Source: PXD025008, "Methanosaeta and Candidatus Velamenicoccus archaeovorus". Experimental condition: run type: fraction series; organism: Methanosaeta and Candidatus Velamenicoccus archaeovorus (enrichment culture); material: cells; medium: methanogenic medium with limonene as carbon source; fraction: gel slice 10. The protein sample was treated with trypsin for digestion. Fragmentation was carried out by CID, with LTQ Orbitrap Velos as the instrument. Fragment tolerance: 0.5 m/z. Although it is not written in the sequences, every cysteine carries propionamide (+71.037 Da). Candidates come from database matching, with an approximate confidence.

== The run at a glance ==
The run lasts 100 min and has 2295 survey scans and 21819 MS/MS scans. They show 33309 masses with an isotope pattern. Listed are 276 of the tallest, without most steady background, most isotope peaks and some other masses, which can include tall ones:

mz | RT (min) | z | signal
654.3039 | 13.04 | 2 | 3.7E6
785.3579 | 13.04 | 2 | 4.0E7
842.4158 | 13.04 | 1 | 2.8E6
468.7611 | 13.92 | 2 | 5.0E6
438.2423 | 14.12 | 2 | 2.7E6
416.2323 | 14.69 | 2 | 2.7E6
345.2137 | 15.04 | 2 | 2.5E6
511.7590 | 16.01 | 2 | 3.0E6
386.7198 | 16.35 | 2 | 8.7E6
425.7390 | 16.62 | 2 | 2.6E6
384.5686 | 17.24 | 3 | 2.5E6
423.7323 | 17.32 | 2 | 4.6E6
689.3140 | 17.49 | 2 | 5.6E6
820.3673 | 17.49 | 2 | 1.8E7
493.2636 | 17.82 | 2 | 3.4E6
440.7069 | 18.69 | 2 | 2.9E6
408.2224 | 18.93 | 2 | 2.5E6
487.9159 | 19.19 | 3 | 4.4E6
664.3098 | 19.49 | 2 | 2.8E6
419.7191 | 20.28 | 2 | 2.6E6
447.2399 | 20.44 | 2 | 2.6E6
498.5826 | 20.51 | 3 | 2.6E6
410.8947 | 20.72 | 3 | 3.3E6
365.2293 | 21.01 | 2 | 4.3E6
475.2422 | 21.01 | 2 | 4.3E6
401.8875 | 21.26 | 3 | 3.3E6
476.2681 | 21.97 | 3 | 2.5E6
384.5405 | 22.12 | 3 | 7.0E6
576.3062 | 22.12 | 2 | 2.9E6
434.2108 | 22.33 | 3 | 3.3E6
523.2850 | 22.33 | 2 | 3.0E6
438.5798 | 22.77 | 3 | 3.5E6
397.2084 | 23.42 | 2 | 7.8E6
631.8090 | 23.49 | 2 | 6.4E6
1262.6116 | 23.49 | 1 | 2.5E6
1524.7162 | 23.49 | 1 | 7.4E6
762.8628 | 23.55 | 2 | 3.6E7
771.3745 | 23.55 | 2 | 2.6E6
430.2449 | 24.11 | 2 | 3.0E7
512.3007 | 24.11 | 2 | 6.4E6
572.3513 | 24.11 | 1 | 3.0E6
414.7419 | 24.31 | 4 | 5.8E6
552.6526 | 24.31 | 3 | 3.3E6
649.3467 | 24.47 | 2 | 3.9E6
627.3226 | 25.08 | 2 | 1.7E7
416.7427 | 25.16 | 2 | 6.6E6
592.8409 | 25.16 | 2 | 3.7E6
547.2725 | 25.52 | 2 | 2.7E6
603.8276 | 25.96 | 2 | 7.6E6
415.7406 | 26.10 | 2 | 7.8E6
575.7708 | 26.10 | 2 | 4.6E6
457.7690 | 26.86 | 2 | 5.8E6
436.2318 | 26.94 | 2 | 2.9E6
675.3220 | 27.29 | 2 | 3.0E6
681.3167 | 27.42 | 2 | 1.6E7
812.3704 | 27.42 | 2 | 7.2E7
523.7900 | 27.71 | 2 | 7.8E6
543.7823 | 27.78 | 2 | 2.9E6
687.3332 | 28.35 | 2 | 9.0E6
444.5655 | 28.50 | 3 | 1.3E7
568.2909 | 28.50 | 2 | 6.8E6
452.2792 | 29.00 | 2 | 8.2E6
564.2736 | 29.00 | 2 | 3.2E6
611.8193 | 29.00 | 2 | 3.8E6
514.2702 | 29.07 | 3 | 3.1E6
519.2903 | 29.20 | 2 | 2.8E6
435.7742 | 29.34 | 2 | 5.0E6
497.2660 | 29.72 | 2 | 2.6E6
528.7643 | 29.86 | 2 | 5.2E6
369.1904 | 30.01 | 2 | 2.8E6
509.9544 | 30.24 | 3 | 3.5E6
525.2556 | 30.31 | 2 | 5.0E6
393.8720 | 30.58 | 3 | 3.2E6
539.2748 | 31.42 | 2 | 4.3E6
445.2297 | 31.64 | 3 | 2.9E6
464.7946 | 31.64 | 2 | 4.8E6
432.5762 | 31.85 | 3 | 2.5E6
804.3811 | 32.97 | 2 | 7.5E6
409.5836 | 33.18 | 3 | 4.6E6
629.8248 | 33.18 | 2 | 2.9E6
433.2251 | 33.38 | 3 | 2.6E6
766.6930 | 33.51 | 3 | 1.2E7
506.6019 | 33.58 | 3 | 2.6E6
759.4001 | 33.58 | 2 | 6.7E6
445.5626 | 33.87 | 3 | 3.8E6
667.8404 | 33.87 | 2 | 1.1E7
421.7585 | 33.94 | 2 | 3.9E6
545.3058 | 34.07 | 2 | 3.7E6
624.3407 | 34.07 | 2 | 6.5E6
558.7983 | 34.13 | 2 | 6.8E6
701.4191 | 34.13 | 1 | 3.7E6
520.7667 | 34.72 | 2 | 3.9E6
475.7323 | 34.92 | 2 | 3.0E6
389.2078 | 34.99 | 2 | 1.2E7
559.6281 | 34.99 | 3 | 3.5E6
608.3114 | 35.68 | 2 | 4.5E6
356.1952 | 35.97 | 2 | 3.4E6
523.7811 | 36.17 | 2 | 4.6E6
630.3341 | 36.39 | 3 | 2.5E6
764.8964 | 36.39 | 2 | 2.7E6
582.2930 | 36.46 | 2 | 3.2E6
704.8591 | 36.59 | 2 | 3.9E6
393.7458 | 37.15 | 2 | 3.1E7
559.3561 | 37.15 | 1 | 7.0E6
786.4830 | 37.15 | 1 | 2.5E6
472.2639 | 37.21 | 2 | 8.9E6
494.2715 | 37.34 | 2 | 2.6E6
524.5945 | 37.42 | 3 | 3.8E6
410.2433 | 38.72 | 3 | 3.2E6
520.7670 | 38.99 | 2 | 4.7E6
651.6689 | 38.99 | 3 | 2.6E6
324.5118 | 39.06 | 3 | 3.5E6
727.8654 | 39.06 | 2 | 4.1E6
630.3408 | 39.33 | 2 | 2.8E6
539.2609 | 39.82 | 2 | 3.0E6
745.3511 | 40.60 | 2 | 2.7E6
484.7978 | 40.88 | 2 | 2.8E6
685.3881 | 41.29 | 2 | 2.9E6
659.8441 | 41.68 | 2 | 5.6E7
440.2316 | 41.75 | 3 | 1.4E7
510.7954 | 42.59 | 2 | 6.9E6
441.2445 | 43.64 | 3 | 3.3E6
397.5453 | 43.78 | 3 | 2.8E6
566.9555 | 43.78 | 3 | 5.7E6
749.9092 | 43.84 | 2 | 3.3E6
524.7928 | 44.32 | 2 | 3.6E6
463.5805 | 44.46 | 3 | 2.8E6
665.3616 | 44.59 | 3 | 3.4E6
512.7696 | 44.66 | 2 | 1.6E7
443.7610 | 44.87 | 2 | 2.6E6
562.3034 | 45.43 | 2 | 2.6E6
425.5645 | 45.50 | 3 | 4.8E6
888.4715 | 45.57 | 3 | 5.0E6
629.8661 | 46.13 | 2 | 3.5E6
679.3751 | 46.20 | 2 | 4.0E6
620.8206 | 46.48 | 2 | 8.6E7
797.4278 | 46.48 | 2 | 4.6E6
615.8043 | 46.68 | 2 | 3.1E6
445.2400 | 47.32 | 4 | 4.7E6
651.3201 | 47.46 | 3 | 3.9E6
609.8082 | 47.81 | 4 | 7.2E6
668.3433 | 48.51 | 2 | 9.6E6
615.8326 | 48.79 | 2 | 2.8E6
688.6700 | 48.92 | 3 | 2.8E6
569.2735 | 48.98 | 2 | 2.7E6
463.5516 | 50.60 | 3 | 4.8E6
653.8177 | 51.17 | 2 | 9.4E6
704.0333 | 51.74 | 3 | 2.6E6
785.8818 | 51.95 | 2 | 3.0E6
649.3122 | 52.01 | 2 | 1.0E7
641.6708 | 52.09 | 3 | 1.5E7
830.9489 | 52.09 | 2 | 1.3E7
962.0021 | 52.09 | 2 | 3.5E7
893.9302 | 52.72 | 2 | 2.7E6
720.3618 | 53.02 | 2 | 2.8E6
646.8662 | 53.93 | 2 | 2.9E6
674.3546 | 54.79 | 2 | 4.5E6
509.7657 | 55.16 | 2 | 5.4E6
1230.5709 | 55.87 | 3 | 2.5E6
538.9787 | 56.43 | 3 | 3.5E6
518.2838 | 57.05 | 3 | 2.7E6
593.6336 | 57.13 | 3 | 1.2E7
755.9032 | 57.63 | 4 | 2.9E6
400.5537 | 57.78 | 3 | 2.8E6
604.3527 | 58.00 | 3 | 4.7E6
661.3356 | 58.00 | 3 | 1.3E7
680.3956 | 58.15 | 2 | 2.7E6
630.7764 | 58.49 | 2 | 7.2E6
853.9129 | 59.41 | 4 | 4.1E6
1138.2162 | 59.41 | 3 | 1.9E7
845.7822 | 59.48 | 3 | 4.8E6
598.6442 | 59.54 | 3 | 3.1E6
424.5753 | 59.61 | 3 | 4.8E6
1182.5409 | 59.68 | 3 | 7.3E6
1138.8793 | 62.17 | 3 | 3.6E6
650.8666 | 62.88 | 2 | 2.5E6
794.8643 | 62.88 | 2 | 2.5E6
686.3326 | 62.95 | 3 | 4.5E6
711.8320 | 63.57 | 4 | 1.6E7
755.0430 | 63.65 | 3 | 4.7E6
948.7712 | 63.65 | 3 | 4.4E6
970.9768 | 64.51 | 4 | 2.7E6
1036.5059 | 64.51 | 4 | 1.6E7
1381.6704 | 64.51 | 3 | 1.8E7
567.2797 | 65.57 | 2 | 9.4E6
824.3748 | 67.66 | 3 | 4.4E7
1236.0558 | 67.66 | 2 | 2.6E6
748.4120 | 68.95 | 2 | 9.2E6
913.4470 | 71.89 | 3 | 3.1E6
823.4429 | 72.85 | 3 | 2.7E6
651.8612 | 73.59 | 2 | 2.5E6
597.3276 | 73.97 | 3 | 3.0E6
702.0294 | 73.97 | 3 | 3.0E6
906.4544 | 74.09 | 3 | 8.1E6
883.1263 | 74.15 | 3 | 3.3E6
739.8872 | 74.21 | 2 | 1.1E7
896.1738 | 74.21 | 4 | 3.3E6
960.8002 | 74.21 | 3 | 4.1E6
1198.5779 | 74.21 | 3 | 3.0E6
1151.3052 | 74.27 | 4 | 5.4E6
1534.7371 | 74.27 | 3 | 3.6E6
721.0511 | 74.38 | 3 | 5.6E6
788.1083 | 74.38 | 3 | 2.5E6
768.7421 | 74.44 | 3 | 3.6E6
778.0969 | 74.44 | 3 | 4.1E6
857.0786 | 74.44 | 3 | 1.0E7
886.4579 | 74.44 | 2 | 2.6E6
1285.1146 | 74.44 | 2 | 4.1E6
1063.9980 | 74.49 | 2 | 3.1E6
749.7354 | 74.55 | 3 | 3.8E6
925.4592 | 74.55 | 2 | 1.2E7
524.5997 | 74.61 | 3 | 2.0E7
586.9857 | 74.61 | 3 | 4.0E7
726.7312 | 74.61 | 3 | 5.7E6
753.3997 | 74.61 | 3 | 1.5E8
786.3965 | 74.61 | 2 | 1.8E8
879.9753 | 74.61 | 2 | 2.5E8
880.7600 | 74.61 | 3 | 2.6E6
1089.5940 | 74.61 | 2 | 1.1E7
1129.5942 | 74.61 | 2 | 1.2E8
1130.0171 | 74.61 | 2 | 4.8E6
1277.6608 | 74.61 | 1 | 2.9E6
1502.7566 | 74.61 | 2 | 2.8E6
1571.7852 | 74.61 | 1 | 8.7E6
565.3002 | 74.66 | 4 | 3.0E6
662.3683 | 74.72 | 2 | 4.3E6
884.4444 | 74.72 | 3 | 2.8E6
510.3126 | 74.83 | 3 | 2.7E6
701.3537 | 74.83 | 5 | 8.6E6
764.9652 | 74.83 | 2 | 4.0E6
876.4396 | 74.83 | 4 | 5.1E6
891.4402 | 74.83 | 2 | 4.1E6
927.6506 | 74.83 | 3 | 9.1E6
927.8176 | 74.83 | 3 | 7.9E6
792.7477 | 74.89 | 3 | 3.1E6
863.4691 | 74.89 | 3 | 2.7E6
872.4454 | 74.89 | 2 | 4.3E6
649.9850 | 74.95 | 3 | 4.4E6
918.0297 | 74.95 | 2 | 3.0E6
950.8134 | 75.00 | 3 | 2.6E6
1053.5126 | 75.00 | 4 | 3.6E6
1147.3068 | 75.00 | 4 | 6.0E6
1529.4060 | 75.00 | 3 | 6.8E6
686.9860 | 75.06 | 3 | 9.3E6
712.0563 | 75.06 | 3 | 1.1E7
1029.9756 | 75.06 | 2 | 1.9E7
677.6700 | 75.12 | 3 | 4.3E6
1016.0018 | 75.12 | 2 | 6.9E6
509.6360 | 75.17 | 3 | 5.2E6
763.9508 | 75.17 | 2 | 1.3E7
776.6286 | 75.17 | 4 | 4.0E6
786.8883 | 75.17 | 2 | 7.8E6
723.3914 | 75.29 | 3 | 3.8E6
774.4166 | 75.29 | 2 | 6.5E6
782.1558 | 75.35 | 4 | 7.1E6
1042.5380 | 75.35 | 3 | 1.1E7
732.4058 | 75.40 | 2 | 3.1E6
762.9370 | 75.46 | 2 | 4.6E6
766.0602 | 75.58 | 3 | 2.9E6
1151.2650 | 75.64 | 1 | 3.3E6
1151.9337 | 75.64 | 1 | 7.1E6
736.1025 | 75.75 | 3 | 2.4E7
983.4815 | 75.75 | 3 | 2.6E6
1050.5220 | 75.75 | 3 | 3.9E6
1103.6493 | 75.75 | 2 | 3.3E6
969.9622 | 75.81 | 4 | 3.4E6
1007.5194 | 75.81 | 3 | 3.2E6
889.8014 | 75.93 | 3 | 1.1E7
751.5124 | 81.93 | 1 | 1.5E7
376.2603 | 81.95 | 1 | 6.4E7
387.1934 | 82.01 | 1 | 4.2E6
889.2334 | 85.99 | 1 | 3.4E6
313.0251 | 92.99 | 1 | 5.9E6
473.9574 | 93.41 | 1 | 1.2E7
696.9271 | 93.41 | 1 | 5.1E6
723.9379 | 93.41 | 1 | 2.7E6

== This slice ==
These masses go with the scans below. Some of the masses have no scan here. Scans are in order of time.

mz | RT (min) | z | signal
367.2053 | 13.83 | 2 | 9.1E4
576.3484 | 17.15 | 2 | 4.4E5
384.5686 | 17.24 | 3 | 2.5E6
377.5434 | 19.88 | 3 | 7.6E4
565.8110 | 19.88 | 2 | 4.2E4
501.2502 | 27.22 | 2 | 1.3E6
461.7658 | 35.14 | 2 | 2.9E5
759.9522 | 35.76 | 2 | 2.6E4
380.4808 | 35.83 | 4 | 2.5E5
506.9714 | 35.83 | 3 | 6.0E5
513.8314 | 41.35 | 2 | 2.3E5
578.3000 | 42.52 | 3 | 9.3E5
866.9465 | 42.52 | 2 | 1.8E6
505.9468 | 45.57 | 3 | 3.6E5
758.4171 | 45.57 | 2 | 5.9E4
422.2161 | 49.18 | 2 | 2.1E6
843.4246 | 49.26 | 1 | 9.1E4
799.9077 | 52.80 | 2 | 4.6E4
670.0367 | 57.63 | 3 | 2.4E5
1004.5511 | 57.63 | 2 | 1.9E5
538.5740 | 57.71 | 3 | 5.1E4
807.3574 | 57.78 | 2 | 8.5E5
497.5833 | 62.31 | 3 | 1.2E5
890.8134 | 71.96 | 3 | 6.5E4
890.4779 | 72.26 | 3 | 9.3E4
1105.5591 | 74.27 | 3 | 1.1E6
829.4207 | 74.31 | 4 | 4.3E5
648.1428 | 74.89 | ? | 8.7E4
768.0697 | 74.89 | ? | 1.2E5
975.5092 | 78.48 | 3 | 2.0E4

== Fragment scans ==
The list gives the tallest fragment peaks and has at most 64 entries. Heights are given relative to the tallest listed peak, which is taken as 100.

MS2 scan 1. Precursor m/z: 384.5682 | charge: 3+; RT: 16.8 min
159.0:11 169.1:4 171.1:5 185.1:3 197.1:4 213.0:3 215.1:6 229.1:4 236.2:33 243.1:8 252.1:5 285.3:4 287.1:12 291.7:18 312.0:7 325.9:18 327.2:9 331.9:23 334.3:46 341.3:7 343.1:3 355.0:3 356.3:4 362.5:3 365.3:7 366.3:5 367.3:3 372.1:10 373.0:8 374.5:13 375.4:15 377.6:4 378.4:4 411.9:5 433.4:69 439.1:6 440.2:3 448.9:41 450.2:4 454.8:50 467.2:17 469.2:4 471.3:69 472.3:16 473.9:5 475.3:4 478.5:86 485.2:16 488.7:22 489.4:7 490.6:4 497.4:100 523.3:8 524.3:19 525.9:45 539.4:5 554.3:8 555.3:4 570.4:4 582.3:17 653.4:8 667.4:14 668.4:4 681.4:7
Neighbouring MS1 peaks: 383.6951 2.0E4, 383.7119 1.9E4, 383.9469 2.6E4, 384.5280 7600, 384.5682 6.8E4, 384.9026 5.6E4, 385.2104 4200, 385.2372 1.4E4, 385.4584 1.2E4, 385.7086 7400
ID: TGQVVPVPARK, very high
Assigned peaks: 159.0: b2; 236.2: y4++; 243.1: b5++; 287.1: b3; 291.7: b6++; 334.3: y6++; 433.4: y8++; 467.2: b5-H2O; 471.3: y4; 472.3: y4 isotope; 485.2: b5; 497.4: y9++; 525.9: y10++; 570.4: y5; 582.3: b6; 667.4: y6; 668.4: y6 isotope; 681.4: b7

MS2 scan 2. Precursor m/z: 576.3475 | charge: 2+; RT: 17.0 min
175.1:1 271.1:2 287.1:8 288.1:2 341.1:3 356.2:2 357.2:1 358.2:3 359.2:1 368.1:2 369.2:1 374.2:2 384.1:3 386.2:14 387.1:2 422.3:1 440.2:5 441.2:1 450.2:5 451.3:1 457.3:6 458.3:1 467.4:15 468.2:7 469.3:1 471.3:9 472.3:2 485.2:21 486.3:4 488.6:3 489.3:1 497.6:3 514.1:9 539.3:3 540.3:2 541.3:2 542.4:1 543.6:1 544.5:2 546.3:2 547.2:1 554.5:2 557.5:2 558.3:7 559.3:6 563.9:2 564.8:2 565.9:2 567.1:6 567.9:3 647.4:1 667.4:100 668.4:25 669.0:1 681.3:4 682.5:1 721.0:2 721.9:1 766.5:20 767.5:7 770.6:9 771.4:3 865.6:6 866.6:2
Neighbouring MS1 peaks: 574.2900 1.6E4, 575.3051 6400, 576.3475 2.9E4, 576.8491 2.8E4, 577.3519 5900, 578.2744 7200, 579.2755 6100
The same neutral mass as scan 1, at another charge and at about the same time. Shared peaks include scan 1's b3, b5, b7, y4 and y6.
ID: TGQVVPVPARK, very high
Assigned peaks: 287.1: b3; 358.2: a4; 368.1: b4-H2O; 374.2: y3; 386.2: b4; 387.1: b4 isotope; 457.3: a5; 467.4: b5-H2O; 471.3: y4; 472.3: y4 isotope; 485.2: b5; 486.3: b5 isotope; 667.4: y6; 668.4: y6 isotope; 681.3: b7; 682.5: b7 isotope; 766.5: y7; 767.5: y7 isotope; 865.6: y8; 866.6: y8 isotope

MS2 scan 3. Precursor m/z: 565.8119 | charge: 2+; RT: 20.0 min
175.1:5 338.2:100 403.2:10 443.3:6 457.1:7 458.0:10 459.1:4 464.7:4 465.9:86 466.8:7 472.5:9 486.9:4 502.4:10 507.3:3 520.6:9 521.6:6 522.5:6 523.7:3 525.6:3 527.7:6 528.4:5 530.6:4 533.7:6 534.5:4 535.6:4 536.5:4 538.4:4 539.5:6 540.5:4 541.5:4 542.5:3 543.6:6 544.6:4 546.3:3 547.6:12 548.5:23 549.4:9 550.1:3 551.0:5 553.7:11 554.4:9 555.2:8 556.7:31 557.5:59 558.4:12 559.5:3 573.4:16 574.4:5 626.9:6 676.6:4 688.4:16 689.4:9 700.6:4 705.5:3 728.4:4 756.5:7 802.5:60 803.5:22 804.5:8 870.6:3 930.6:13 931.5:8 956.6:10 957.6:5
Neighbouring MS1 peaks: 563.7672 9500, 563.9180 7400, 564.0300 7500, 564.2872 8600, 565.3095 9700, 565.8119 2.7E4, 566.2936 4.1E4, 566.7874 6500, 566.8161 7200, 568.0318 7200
ID: SLKNDAVLDR, very high
Assigned peaks: 175.1: y1; 403.2: y3; 443.3: b4; 465.9: y8++; 502.4: y4; 556.7: precursor-H2O++; 558.4: b5; 559.5: b5 isotope; 573.4: y5; 574.4: y5 isotope; 688.4: y6; 689.4: y6 isotope; 728.4: b7; 802.5: y7; 803.5: y7 isotope; 930.6: y8; 931.5: y8 isotope; 956.6: b9; 957.6: b9 isotope

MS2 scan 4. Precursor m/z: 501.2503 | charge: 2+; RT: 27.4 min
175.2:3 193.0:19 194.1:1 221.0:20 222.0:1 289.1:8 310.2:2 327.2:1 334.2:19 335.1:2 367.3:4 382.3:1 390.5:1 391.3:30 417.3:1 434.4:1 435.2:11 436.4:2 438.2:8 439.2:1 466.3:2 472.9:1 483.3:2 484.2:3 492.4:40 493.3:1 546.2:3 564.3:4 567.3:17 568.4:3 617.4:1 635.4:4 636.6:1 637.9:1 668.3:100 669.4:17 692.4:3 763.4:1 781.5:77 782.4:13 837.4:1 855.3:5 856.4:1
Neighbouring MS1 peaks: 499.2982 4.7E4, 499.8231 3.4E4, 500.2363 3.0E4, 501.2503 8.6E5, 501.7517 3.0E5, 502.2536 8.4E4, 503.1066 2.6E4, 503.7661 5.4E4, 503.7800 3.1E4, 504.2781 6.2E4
ID: GYITEAGYK, very high
Assigned peaks: 193.0: a2; 221.0: b2; 310.2: y2; 334.2: b3; 367.3: y3; 391.3: y7++; 435.2: b4; 436.4: b4 isotope; 438.2: y4; 439.2: y4 isotope; 492.4: precursor-H2O++; 546.2: b5-H2O; 564.3: b5; 567.3: y5; 568.4: y5 isotope; 635.4: b6; 668.3: y6; 669.4: y6 isotope; 692.4: b7; 781.5: y7; 782.4: y7 isotope; 855.3: b8; 856.4: b8 isotope

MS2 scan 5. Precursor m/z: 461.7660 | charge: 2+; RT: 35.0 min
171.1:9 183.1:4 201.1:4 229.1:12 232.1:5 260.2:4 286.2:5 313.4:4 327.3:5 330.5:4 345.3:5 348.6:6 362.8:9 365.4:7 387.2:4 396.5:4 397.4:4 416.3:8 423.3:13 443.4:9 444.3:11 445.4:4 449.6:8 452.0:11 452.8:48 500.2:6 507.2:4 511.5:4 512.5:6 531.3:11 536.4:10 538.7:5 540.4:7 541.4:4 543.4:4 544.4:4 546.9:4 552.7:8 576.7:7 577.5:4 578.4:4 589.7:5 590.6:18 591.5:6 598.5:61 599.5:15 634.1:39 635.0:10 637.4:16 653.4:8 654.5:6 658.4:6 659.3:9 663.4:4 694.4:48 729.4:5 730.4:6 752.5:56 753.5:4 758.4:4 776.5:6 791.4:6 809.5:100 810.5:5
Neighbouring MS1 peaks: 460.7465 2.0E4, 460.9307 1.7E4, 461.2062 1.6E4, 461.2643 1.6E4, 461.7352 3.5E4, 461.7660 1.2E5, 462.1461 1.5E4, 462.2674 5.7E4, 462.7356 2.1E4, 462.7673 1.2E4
ID: IGDTIYLK, very high
Assigned peaks: 171.1: b2; 260.2: y2; 286.2: b3; 387.2: b4; 423.3: y3; 452.8: precursor-H2O++; 500.2: b5; 536.4: y4; 637.4: y5; 663.4: b6; 752.5: y6; 753.5: y6 isotope; 758.4: b7-H2O; 776.5: b7; 791.4: y7-H2O; 809.5: y7; 810.5: y7 isotope

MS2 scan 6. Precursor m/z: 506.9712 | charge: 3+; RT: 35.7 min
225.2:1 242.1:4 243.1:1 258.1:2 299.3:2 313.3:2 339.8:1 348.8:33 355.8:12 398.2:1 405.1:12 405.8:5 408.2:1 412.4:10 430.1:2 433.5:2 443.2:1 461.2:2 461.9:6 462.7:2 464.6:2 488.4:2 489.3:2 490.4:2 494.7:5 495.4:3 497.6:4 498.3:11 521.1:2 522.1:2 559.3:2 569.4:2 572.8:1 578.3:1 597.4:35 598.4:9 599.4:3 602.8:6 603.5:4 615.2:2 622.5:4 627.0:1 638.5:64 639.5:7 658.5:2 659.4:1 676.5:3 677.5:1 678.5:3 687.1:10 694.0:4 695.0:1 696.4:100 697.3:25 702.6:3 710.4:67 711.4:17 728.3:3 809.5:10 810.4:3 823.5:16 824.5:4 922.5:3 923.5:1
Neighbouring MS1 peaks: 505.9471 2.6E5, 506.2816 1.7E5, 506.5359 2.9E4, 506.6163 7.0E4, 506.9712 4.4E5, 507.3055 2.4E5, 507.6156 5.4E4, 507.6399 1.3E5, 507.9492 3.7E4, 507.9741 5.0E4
ID: RVEIVILPSHVEK, very high
Assigned peaks: 299.3: b5++; 348.8: y6++; 355.8: b6++; 405.1: y7++; 412.4: b7++; 461.9: y8++; 498.3: b4; 597.4: b5; 598.4: b5 isotope; 622.5: b11++; 687.1: b12++; 696.4: y6; 697.3: y6 isotope; 710.4: b6; 711.4: b6 isotope; 809.5: y7; 810.4: y7 isotope; 823.5: b7; 824.5: b7 isotope; 922.5: y8; 923.5: y8 isotope

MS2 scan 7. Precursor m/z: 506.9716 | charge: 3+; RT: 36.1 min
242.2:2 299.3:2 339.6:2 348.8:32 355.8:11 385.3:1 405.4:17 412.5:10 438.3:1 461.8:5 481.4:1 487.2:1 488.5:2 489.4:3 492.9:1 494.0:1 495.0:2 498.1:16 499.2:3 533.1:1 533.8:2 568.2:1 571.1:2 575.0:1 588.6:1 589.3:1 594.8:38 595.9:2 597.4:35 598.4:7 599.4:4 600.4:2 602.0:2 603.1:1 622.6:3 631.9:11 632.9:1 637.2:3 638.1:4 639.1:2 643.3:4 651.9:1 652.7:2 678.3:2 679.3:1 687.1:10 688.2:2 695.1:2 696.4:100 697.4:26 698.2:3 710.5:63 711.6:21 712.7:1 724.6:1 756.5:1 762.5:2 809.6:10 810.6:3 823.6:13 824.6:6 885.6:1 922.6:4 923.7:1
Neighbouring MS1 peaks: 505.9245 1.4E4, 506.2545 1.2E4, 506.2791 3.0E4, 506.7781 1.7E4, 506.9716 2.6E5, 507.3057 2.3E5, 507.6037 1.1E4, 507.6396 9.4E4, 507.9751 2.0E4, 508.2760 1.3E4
The same precursor as scan 6 and at about the same time. Shared peaks include that scan's b11++, b12++, y6, y6++, y7, y7++, y8 and y8++.
ID: RVEIVILPSHVEK, very high
Assigned peaks: 348.8: y6++; 355.8: b6++; 405.4: y7++; 412.5: b7++; 461.8: y8++; 597.4: b5; 598.4: b5 isotope; 622.6: b11++; 687.1: b12++; 696.4: y6; 697.4: y6 isotope; 710.5: b6; 711.6: b6 isotope; 809.6: y7; 810.6: y7 isotope; 823.6: b7; 824.6: b7 isotope; 922.6: y8; 923.7: y8 isotope

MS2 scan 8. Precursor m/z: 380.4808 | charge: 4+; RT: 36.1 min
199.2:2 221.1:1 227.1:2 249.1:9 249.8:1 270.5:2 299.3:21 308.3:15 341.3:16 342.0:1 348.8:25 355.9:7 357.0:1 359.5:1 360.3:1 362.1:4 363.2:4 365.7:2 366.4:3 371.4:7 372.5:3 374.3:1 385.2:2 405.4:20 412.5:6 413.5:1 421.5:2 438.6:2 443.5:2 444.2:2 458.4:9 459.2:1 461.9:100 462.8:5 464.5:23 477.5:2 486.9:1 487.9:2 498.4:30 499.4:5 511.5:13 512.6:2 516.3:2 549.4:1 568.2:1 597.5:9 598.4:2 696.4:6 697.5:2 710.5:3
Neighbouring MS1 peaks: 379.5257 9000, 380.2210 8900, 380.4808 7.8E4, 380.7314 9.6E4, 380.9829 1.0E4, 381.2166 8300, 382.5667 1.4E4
The same neutral mass as scan 7, at another charge and at about the same time. The peaks in common include scan 7's b5, b6, b6++, b7++, y6, y6++, y7++ and y8++.
ID: RVEIVILPSHVEK, very high
Assigned peaks: 299.3: b5++; 308.3: y8+++; 341.3: y9+++; 348.8: y6++; 355.9: b6++; 385.2: b3; 405.4: y7++; 412.5: b7++; 458.4: b12+++; 461.9: y8++; 498.4: b4; 499.4: b4 isotope; 511.5: y9++; 597.5: b5; 598.4: b5 isotope; 696.4: y6; 697.5: y6 isotope; 710.5: b6

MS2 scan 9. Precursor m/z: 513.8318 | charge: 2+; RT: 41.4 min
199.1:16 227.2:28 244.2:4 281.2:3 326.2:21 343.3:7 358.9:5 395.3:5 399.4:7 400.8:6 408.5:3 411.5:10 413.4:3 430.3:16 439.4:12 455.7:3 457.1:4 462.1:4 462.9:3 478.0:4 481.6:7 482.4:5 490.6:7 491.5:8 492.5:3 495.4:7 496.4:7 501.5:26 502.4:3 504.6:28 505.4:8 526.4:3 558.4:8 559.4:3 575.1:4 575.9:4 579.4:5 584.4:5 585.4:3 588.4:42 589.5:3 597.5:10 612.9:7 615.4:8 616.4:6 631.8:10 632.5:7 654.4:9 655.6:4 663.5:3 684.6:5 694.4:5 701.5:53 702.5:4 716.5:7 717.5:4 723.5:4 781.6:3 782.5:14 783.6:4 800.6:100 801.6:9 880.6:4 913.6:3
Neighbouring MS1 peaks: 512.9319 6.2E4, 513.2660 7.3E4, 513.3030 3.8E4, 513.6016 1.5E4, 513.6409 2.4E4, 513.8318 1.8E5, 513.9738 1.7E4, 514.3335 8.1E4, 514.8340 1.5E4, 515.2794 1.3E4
ID: ILVLSASPVK, very high
Assigned peaks: 199.1: a2; 227.2: b2; 326.2: b3 or y3-NH3; 343.3: y3; 413.4: y4-NH3; 430.3: y4; 439.4: b4; 501.5: y5; 502.4: y5 isotope; 526.4: b5; 579.4: b6-H2O; 588.4: y6; 589.5: y6 isotope; 597.5: b6; 684.6: b7; 701.5: y7; 702.5: y7 isotope; 781.6: b8; 782.5: y8-H2O; 800.6: y8; 801.6: y8 isotope; 880.6: b9; 913.6: y9

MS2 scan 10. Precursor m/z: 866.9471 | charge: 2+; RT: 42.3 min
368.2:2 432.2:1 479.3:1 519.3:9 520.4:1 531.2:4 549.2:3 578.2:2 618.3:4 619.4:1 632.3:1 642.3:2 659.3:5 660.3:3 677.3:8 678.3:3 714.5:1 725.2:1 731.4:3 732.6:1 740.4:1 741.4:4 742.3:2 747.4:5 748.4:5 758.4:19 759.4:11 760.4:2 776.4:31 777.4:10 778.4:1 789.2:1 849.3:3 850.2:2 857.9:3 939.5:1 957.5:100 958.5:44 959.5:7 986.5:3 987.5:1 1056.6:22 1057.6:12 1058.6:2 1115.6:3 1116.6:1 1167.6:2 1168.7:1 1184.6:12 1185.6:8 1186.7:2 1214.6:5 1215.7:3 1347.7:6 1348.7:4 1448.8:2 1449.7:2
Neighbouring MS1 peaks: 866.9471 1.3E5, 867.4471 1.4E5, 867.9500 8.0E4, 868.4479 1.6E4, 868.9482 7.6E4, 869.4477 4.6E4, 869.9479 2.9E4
ID: VGGATYQVPIEVSQER, very high
Assigned peaks: 432.2: y3; 519.3: y4; 520.4: y4 isotope; 531.2: b6-H2O; 549.2: b6; 618.3: y5; 619.4: y5 isotope; 659.3: b7-H2O; 677.3: b7; 678.3: b7 isotope; 747.4: y6; 758.4: b8-H2O; 776.4: b8; 777.4: b8 isotope; 857.9: precursor-H2O++; 957.5: y8; 958.5: y8 isotope; 986.5: b10; 987.5: b10 isotope; 1056.6: y9; 1057.6: y9 isotope; 1115.6: b11; 1116.6: b11 isotope; 1184.6: y10; 1185.6: y10 isotope; 1214.6: b12; 1215.7: b12 isotope; 1347.7: y11; 1348.7: y11 isotope

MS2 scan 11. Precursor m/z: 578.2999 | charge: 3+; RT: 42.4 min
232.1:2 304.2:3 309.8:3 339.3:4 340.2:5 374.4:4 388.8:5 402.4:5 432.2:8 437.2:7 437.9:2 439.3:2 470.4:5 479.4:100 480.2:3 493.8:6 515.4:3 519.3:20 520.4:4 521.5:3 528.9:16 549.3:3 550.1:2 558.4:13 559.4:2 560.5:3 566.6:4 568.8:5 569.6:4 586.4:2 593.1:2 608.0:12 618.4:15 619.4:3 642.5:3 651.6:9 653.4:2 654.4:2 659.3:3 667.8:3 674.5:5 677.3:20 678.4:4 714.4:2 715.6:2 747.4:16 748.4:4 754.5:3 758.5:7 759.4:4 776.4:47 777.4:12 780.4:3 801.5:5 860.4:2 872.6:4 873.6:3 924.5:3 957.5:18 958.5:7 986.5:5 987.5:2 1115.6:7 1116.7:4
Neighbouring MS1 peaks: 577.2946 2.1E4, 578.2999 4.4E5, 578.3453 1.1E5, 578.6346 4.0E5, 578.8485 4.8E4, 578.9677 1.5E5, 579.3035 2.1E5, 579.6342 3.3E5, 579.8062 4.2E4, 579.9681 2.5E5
Same neutral mass as scan 10, in a different charge state and at about the same time. Shared peaks include scan 10's b8, b10, b11, y3, y4, y5, y6 and y8.
ID: VGGATYQVPIEVSQER, very high
Assigned peaks: 304.2: y2; 388.8: b8++; 432.2: y3; 437.2: b9++; 479.4: y8++; 493.8: b10++; 519.3: y4; 520.4: y4 isotope; 528.9: y9++; 549.3: b6; 558.4: b11++; 608.0: b12++; 618.4: y5; 619.4: y5 isotope; 651.6: b13++; 659.3: b7-H2O; 674.5: y11++; 677.3: b7; 678.4: b7 isotope; 747.4: y6; 748.4: y6 isotope; 776.4: b8; 777.4: b8 isotope; 860.4: y7; 957.5: y8; 958.5: y8 isotope; 986.5: b10; 987.5: b10 isotope; 1115.6: b11; 1116.7: b11 isotope

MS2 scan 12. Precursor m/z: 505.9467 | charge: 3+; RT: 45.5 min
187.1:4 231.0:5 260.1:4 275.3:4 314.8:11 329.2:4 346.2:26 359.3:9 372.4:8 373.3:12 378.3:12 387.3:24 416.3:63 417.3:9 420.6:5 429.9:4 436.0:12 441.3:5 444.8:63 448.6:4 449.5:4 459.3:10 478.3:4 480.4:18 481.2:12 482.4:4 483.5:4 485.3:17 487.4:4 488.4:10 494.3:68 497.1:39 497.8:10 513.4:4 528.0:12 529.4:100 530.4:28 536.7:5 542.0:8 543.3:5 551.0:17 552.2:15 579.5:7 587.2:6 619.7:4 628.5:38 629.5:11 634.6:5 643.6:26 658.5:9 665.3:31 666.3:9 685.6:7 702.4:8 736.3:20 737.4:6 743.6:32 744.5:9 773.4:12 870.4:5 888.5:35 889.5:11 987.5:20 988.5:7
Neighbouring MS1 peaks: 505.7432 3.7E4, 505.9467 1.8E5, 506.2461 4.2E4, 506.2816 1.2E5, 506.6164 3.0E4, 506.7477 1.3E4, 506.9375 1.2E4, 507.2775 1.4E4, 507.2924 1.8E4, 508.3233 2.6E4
ID: TEKLDDADVIGVIK, very high
Assigned peaks: 260.1: y2; 314.8: y6++; 359.3: y3; 372.4: y7++; 378.3: b7-H2O++; 387.3: b7++; 416.3: y4; 417.3: y4 isotope; 436.0: b8-H2O++; 444.8: b8++; 485.3: b9-H2O++; 494.3: b9++; 529.4: y5; 530.4: y5 isotope; 551.0: b10++; 628.5: y6; 629.5: y6 isotope; 643.6: y12++; 685.6: b13++; 702.4: b6; 743.6: y7; 744.5: y7 isotope; 773.4: b7; 870.4: b8-H2O; 888.5: b8; 889.5: b8 isotope; 987.5: b9; 988.5: b9 isotope

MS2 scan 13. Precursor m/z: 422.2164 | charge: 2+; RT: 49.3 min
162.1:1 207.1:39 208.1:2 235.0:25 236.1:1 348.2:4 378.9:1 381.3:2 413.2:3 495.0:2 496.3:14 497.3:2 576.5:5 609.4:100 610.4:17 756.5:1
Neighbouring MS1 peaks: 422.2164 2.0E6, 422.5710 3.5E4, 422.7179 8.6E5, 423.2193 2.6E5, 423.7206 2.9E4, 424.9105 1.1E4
ID: SFIDSFK, very high
Assigned peaks: 207.1: a2; 235.0: b2; 348.2: b3; 381.3: y3; 413.2: precursor-H2O++; 496.3: y4; 497.3: y4 isotope; 609.4: y5; 610.4: y5 isotope

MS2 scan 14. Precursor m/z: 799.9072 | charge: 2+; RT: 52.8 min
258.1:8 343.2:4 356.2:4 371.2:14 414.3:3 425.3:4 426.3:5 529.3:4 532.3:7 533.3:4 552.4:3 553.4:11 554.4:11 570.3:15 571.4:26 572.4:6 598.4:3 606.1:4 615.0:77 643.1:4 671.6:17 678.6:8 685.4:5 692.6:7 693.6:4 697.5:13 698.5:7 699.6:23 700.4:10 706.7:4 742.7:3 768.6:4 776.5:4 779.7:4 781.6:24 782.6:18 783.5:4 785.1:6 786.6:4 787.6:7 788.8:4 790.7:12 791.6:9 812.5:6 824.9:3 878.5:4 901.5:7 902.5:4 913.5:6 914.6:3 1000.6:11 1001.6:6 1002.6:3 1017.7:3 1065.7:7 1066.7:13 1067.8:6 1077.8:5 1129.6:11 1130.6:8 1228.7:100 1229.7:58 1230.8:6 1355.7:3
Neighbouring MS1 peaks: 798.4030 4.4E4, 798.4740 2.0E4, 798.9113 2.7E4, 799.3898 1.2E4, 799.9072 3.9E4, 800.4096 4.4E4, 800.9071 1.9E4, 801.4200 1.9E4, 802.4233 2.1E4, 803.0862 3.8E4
ID: DAAIPDGM(ox)IAVDIGPK, very high
Assigned peaks: 258.1: b3; 343.2: a4; 371.2: b4; 414.3: y4; 529.3: y5; 615.0: y12++; 671.6: y13++; 699.6: y7; 700.4: y7 isotope; 790.7: precursor-H2O++; 812.5: y8; 1228.7: y12; 1229.7: y12 isotope; 1355.7: b14

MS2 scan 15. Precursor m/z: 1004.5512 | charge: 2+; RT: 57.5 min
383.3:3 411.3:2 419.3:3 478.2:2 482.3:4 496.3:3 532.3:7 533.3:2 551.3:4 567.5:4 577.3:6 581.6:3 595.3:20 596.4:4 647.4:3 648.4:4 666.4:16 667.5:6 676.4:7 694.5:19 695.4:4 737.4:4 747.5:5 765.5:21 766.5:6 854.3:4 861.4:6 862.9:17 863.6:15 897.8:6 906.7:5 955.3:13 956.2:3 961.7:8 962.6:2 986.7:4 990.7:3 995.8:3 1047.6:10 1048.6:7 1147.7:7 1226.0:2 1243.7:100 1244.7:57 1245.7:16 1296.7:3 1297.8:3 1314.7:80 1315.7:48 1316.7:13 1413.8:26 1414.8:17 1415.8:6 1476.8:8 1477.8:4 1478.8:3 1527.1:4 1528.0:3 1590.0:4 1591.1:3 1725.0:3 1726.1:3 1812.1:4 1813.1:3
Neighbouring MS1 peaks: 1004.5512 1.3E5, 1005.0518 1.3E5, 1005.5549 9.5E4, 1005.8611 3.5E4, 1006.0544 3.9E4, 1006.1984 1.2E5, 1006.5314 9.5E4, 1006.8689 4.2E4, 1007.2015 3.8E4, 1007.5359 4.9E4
ID: VPSPTLVAPVGETLDISGQK, very high
Assigned peaks: 419.3: y4; 482.3: b5; 532.3: y5; 533.3: y5 isotope; 567.5: a6; 577.3: b6-H2O; 595.3: b6; 596.4: b6 isotope; 647.4: y6; 666.4: a7; 676.4: b7-H2O; 694.5: b7; 695.4: b7 isotope; 737.4: a8; 747.5: b8-H2O; 765.5: b8; 766.5: b8 isotope; 861.4: y8; 862.9: y17++; 906.7: y18++; 955.3: y19++; 961.7: b10; 962.6: b10 isotope; 995.8: precursor-H2O++; 1047.6: y10; 1048.6: y10 isotope; 1147.7: b12; 1243.7: y12; 1244.7: y12 isotope; 1296.7: y13-H2O; 1297.8: y13-NH3; 1314.7: y13; 1315.7: y13 isotope; 1413.8: y14; 1414.8: y14 isotope; 1476.8: b15; 1477.8: b15 isotope; 1590.0: b16; 1591.1: b16 isotope; 1725.0: y17; 1726.1: y17 isotope; 1812.1: y18; 1813.1: y18 isotope

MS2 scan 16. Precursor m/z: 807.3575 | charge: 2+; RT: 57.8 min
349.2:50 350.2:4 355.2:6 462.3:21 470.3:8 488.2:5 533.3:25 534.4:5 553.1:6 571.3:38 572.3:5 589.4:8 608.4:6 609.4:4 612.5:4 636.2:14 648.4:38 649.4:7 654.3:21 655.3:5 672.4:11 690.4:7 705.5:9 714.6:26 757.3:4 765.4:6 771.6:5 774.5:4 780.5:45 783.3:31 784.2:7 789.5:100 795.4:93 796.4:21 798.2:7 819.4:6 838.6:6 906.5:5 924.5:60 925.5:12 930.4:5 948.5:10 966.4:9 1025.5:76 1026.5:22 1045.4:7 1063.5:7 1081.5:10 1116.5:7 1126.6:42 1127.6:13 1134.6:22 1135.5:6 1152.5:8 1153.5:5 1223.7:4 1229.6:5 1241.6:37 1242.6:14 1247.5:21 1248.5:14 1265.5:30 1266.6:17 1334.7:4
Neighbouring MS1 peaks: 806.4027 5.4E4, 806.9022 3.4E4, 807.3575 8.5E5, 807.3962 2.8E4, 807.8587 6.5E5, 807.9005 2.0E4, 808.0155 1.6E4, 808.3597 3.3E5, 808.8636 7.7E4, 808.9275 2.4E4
ID: EGWDTTEFDAISSR, very high
Assigned peaks: 349.2: y3; 350.2: y3 isotope; 355.2: b3-H2O; 462.3: y4; 470.3: b4-H2O; 488.2: b4; 533.3: y5; 534.4: y5 isotope; 571.3: b5-H2O; 572.3: b5-H2O isotope; 589.4: b5; 648.4: y6; 649.4: y6 isotope; 672.4: b6-H2O; 690.4: b6; 705.5: y12-H2O++; 714.6: y12++; 795.4: y7; 796.4: y7 isotope; 819.4: b7; 906.5: y8-H2O; 924.5: y8; 925.5: y8 isotope; 948.5: b8-H2O; 966.4: b8; 1025.5: y9; 1026.5: y9 isotope; 1063.5: b9-H2O; 1081.5: b9; 1126.6: y10; 1127.6: y10 isotope; 1134.6: b10-H2O; 1135.5: b10-H2O isotope; 1152.5: b10; 1153.5: b10 isotope; 1223.7: y11-H2O; 1241.6: y11; 1242.6: y11 isotope; 1247.5: b11-H2O; 1248.5: b11-H2O isotope; 1265.5: b11; 1266.6: b11 isotope

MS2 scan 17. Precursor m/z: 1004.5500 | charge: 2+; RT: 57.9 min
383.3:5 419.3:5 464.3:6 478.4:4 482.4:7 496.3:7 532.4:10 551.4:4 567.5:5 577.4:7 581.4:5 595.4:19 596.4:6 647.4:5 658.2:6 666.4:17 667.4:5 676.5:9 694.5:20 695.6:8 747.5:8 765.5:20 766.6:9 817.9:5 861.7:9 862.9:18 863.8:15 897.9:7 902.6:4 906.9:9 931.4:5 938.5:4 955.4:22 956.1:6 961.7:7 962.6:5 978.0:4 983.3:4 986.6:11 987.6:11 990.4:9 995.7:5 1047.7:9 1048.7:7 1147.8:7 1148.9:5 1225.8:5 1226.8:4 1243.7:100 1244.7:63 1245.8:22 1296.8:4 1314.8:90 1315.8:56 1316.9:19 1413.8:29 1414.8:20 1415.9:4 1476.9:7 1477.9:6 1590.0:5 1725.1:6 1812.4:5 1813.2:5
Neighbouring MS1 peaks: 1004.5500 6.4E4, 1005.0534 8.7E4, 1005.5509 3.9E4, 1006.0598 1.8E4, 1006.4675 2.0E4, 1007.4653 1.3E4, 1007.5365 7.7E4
The same precursor as scan 15 and at about the same time. The peaks in common include that scan's y10, y12, y13, y14, y17, y17++, y18++ and y19++.
ID: VPSPTLVAPVGETLDISGQK, very high
Assigned peaks: 419.3: y4; 464.3: b5-H2O; 482.4: b5; 532.4: y5; 567.5: a6; 577.4: b6-H2O; 595.4: b6; 596.4: b6 isotope; 647.4: y6; 666.4: a7; 676.5: b7-H2O; 694.5: b7; 695.6: b7 isotope; 747.5: b8-H2O; 765.5: b8; 766.6: b8 isotope; 862.9: y17++; 906.9: y18++; 955.4: y19++; 961.7: b10; 962.6: b10 isotope; 990.4: y9; 995.7: precursor-H2O++; 1047.7: y10; 1048.7: y10 isotope; 1147.8: b12; 1148.9: b12 isotope; 1225.8: y12-H2O; 1226.8: y12-H2O isotope; 1243.7: y12; 1244.7: y12 isotope; 1296.8: y13-H2O; 1314.8: y13; 1315.8: y13 isotope; 1413.8: y14; 1414.8: y14 isotope; 1476.9: b15; 1477.9: b15 isotope; 1590.0: b16; 1725.1: y17

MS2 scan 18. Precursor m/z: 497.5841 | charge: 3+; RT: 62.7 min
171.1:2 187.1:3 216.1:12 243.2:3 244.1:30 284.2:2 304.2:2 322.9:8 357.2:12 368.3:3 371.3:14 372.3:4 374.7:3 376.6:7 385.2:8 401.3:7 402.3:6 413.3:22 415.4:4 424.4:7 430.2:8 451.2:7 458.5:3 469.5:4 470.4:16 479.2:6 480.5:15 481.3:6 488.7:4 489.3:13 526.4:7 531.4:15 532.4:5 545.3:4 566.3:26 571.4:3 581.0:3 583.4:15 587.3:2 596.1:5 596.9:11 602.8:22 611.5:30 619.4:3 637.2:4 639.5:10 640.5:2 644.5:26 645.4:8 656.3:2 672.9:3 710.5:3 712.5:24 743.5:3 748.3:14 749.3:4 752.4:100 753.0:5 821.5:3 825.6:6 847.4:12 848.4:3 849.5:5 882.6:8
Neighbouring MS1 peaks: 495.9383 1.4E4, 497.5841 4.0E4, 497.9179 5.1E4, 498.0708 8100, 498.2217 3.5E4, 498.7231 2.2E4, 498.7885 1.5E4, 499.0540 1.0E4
ID: YENPDEVLEAIAK, high
Assigned peaks: 322.9: y6++; 385.2: y4-NH3; 531.4: y5; 532.4: y5 isotope; 619.4: b5; 644.5: y6; 645.4: y6 isotope; 743.5: y7; 748.3: b6; 749.3: b6 isotope; 847.4: b7; 848.4: b7 isotope

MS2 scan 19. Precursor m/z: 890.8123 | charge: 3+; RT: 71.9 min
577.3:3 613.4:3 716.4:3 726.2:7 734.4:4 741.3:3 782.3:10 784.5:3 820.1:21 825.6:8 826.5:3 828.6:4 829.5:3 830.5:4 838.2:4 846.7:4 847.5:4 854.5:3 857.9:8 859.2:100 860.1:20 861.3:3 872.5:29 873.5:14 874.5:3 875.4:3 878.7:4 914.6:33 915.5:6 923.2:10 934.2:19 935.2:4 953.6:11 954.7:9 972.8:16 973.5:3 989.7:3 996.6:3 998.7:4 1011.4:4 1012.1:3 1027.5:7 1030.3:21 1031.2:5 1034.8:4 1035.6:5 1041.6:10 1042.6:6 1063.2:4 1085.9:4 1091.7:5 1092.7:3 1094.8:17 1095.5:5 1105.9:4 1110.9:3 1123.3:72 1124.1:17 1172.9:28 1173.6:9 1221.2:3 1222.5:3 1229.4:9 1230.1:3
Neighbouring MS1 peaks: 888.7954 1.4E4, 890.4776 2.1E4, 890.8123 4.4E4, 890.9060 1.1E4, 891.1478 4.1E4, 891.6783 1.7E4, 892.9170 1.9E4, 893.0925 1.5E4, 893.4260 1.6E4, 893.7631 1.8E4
ID: LVIVGEDVQPPEIVAHIPALCEEK via the M+1 peak, very high
Assigned peaks: 726.2: b7; 782.3: y21+++; 820.1: y22+++; 825.6: b8; 826.5: b8 isotope; 859.2: y15++; 923.2: y16++; 953.6: b9; 972.8: y17++; 1030.3: y18++; 1094.8: y19++; 1123.3: y20++; 1172.9: y21++; 1229.4: y22++

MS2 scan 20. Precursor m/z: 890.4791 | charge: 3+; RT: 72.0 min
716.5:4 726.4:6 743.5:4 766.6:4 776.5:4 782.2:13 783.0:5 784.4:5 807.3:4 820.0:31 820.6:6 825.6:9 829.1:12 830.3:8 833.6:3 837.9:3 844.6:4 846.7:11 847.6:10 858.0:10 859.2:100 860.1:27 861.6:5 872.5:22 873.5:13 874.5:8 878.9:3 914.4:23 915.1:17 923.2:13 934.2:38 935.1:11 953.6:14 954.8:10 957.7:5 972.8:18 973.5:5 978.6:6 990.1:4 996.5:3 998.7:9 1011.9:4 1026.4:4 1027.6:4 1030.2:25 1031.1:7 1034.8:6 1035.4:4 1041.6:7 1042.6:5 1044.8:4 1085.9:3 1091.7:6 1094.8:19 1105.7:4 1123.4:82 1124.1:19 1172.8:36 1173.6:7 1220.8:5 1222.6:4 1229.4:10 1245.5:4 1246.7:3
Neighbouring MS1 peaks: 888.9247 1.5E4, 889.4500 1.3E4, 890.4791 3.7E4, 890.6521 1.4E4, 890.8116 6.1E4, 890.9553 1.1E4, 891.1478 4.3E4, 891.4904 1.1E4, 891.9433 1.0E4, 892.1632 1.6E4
ID: LVIVGEDVQPPEIVAHIPALCEEK, high
Assigned peaks: 726.4: b7; 782.2: y21+++; 820.0: y22+++; 825.6: b8; 859.2: y15++; 923.2: y16++; 953.6: b9; 954.8: b9 isotope; 972.8: y17++; 973.5: y8; 1030.2: y18++; 1094.8: y19++; 1123.4: y20++; 1124.1: b21-H2O++; 1172.8: y21++; 1229.4: y22++

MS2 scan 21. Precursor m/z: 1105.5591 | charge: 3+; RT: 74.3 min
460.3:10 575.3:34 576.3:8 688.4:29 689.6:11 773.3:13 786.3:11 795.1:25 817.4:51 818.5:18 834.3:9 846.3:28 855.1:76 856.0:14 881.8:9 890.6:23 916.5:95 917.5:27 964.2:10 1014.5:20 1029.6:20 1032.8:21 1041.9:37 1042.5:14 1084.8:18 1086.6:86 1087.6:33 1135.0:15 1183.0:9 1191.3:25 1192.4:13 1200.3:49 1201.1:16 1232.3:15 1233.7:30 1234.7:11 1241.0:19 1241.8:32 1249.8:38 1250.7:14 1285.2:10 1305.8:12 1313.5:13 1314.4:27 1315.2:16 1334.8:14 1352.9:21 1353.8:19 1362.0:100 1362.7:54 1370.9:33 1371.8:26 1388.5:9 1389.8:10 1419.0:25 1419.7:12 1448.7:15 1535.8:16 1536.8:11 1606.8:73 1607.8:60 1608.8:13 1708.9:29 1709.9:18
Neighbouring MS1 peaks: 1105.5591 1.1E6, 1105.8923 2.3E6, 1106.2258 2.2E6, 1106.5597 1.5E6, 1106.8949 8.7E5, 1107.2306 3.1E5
ID: TTYLNPGSPTDKIFAPYNTFGIVEIN(deam)GDLR, high
Assigned peaks: 460.3: y4; 575.3: y5; 688.4: y6; 689.6: y6 isotope; 795.1: b15-H2O++; 817.4: y7; 818.5: y7 isotope; 834.3: b8; 855.1: y15++; 890.6: y16++; 916.5: y8; 917.5: y8 isotope; 964.2: y17++; 1014.5: b10-H2O; 1029.6: y9; 1041.9: b19++; 1084.8: y19++; 1086.6: y10; 1087.6: y10 isotope; 1191.3: b22-H2O++; 1200.3: b22++; 1232.3: y22-H2O++; 1233.7: y11; 1234.7: y11 isotope; 1249.8: b23++; 1313.5: y24++; 1314.4: b24++; 1334.8: y12; 1362.0: y25++; 1370.9: b25++; 1419.0: y26++; 1448.7: y13; 1535.8: b14; 1536.8: b14 isotope; 1606.8: b15; 1607.8: b15 isotope; 1708.9: y15; 1709.9: y15 isotope

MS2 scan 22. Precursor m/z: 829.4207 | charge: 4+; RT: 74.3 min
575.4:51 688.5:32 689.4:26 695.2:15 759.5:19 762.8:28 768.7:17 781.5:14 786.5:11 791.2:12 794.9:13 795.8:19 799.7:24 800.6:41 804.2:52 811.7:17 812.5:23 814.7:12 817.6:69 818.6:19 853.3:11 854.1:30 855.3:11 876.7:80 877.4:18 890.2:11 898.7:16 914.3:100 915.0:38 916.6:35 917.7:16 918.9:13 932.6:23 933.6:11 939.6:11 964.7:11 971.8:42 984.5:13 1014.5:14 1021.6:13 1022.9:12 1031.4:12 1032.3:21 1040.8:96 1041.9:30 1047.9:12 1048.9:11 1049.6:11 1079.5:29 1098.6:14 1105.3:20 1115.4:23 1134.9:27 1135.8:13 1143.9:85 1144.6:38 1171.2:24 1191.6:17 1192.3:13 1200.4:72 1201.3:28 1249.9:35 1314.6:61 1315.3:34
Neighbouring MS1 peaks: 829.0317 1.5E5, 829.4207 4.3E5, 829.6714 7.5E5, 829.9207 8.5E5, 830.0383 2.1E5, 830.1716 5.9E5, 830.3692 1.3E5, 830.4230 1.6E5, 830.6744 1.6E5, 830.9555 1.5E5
Same neutral mass as scan 21, in a different charge state and at about the same time. Shared peaks include that scan's b22++, b23++, b24++, y5, y6, y7 and y8.
ID: TTYLNPGSPTDKIFAPYNTFGIVEIN(deam)GDLR, moderate
Assigned peaks: 575.4: y5; 688.5: y6; 695.2: b13++; 768.7: b14++; 804.2: b15++; 817.6: y7; 818.6: y7 isotope; 916.6: y8; 917.7: y8 isotope; 1115.4: b20++; 1143.9: b21++; 1200.4: b22++; 1249.9: b23++; 1314.6: b24++

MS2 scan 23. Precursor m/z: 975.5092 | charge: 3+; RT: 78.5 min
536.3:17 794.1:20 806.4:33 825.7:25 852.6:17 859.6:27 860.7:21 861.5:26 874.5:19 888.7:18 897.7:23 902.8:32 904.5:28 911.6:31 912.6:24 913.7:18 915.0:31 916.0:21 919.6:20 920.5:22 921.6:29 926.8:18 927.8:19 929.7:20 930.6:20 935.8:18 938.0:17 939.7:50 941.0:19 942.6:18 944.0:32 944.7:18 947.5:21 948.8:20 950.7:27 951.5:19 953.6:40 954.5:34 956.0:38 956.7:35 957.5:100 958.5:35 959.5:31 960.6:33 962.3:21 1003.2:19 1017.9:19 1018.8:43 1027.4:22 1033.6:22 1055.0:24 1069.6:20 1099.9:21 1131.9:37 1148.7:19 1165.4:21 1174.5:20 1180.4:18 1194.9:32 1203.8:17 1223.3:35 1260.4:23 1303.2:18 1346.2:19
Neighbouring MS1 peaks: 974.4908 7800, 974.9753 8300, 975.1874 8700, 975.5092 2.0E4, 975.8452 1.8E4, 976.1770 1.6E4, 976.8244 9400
ID: YDTCAVEAAAVVAESAVAIVLAQAFLEK via the M+1 peak, high
Assigned peaks: 536.3: y4 or b4-H2O; 806.4: y7; 861.5: b17++; 919.6: y8; 929.7: y18++; 944.7: b19-H2O++; 953.6: b19++; 1003.2: b20++; 1018.8: y9; 1131.9: y10; 1165.4: b11; 1194.9: b24++

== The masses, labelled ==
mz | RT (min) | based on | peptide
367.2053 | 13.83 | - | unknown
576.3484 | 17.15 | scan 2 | TGQVVPVPARK
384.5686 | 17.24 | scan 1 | TGQVVPVPARK
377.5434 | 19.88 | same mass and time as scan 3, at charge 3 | SLKNDAVLDR
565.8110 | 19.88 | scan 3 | SLKNDAVLDR
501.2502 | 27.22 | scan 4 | GYITEAGYK
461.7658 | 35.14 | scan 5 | IGDTIYLK
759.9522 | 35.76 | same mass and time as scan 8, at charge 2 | RVEIVILPSHVEK
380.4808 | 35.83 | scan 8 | RVEIVILPSHVEK
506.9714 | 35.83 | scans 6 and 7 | RVEIVILPSHVEK
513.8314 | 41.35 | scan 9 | ILVLSASPVK
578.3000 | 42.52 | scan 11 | VGGATYQVPIEVSQER
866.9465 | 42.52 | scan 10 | VGGATYQVPIEVSQER
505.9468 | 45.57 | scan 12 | TEKLDDADVIGVIK
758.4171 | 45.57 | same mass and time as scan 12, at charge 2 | TEKLDDADVIGVIK
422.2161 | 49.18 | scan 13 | SFIDSFK
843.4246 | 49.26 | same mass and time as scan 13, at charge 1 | SFIDSFK
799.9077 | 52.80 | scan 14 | DAAIPDGM(ox)IAVDIGPK
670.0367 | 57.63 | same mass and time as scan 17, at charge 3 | VPSPTLVAPVGETLDISGQK
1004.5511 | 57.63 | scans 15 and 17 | VPSPTLVAPVGETLDISGQK
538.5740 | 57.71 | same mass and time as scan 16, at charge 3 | EGWDTTEFDAISSR
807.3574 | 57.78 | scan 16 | EGWDTTEFDAISSR
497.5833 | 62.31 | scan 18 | YENPDEVLEAIAK
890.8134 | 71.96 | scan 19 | LVIVGEDVQPPEIVAHIPALCEEK via the M+1 peak
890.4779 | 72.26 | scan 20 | LVIVGEDVQPPEIVAHIPALCEEK
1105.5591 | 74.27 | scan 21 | TTYLNPGSPTDKIFAPYNTFGIVEIN(deam)GDLR
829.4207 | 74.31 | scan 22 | TTYLNPGSPTDKIFAPYNTFGIVEIN(deam)GDLR (uncertain)
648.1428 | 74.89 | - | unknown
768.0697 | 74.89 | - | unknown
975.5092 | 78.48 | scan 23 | YDTCAVEAAAVVAESAVAIVLAQAFLEK via the M+1 peak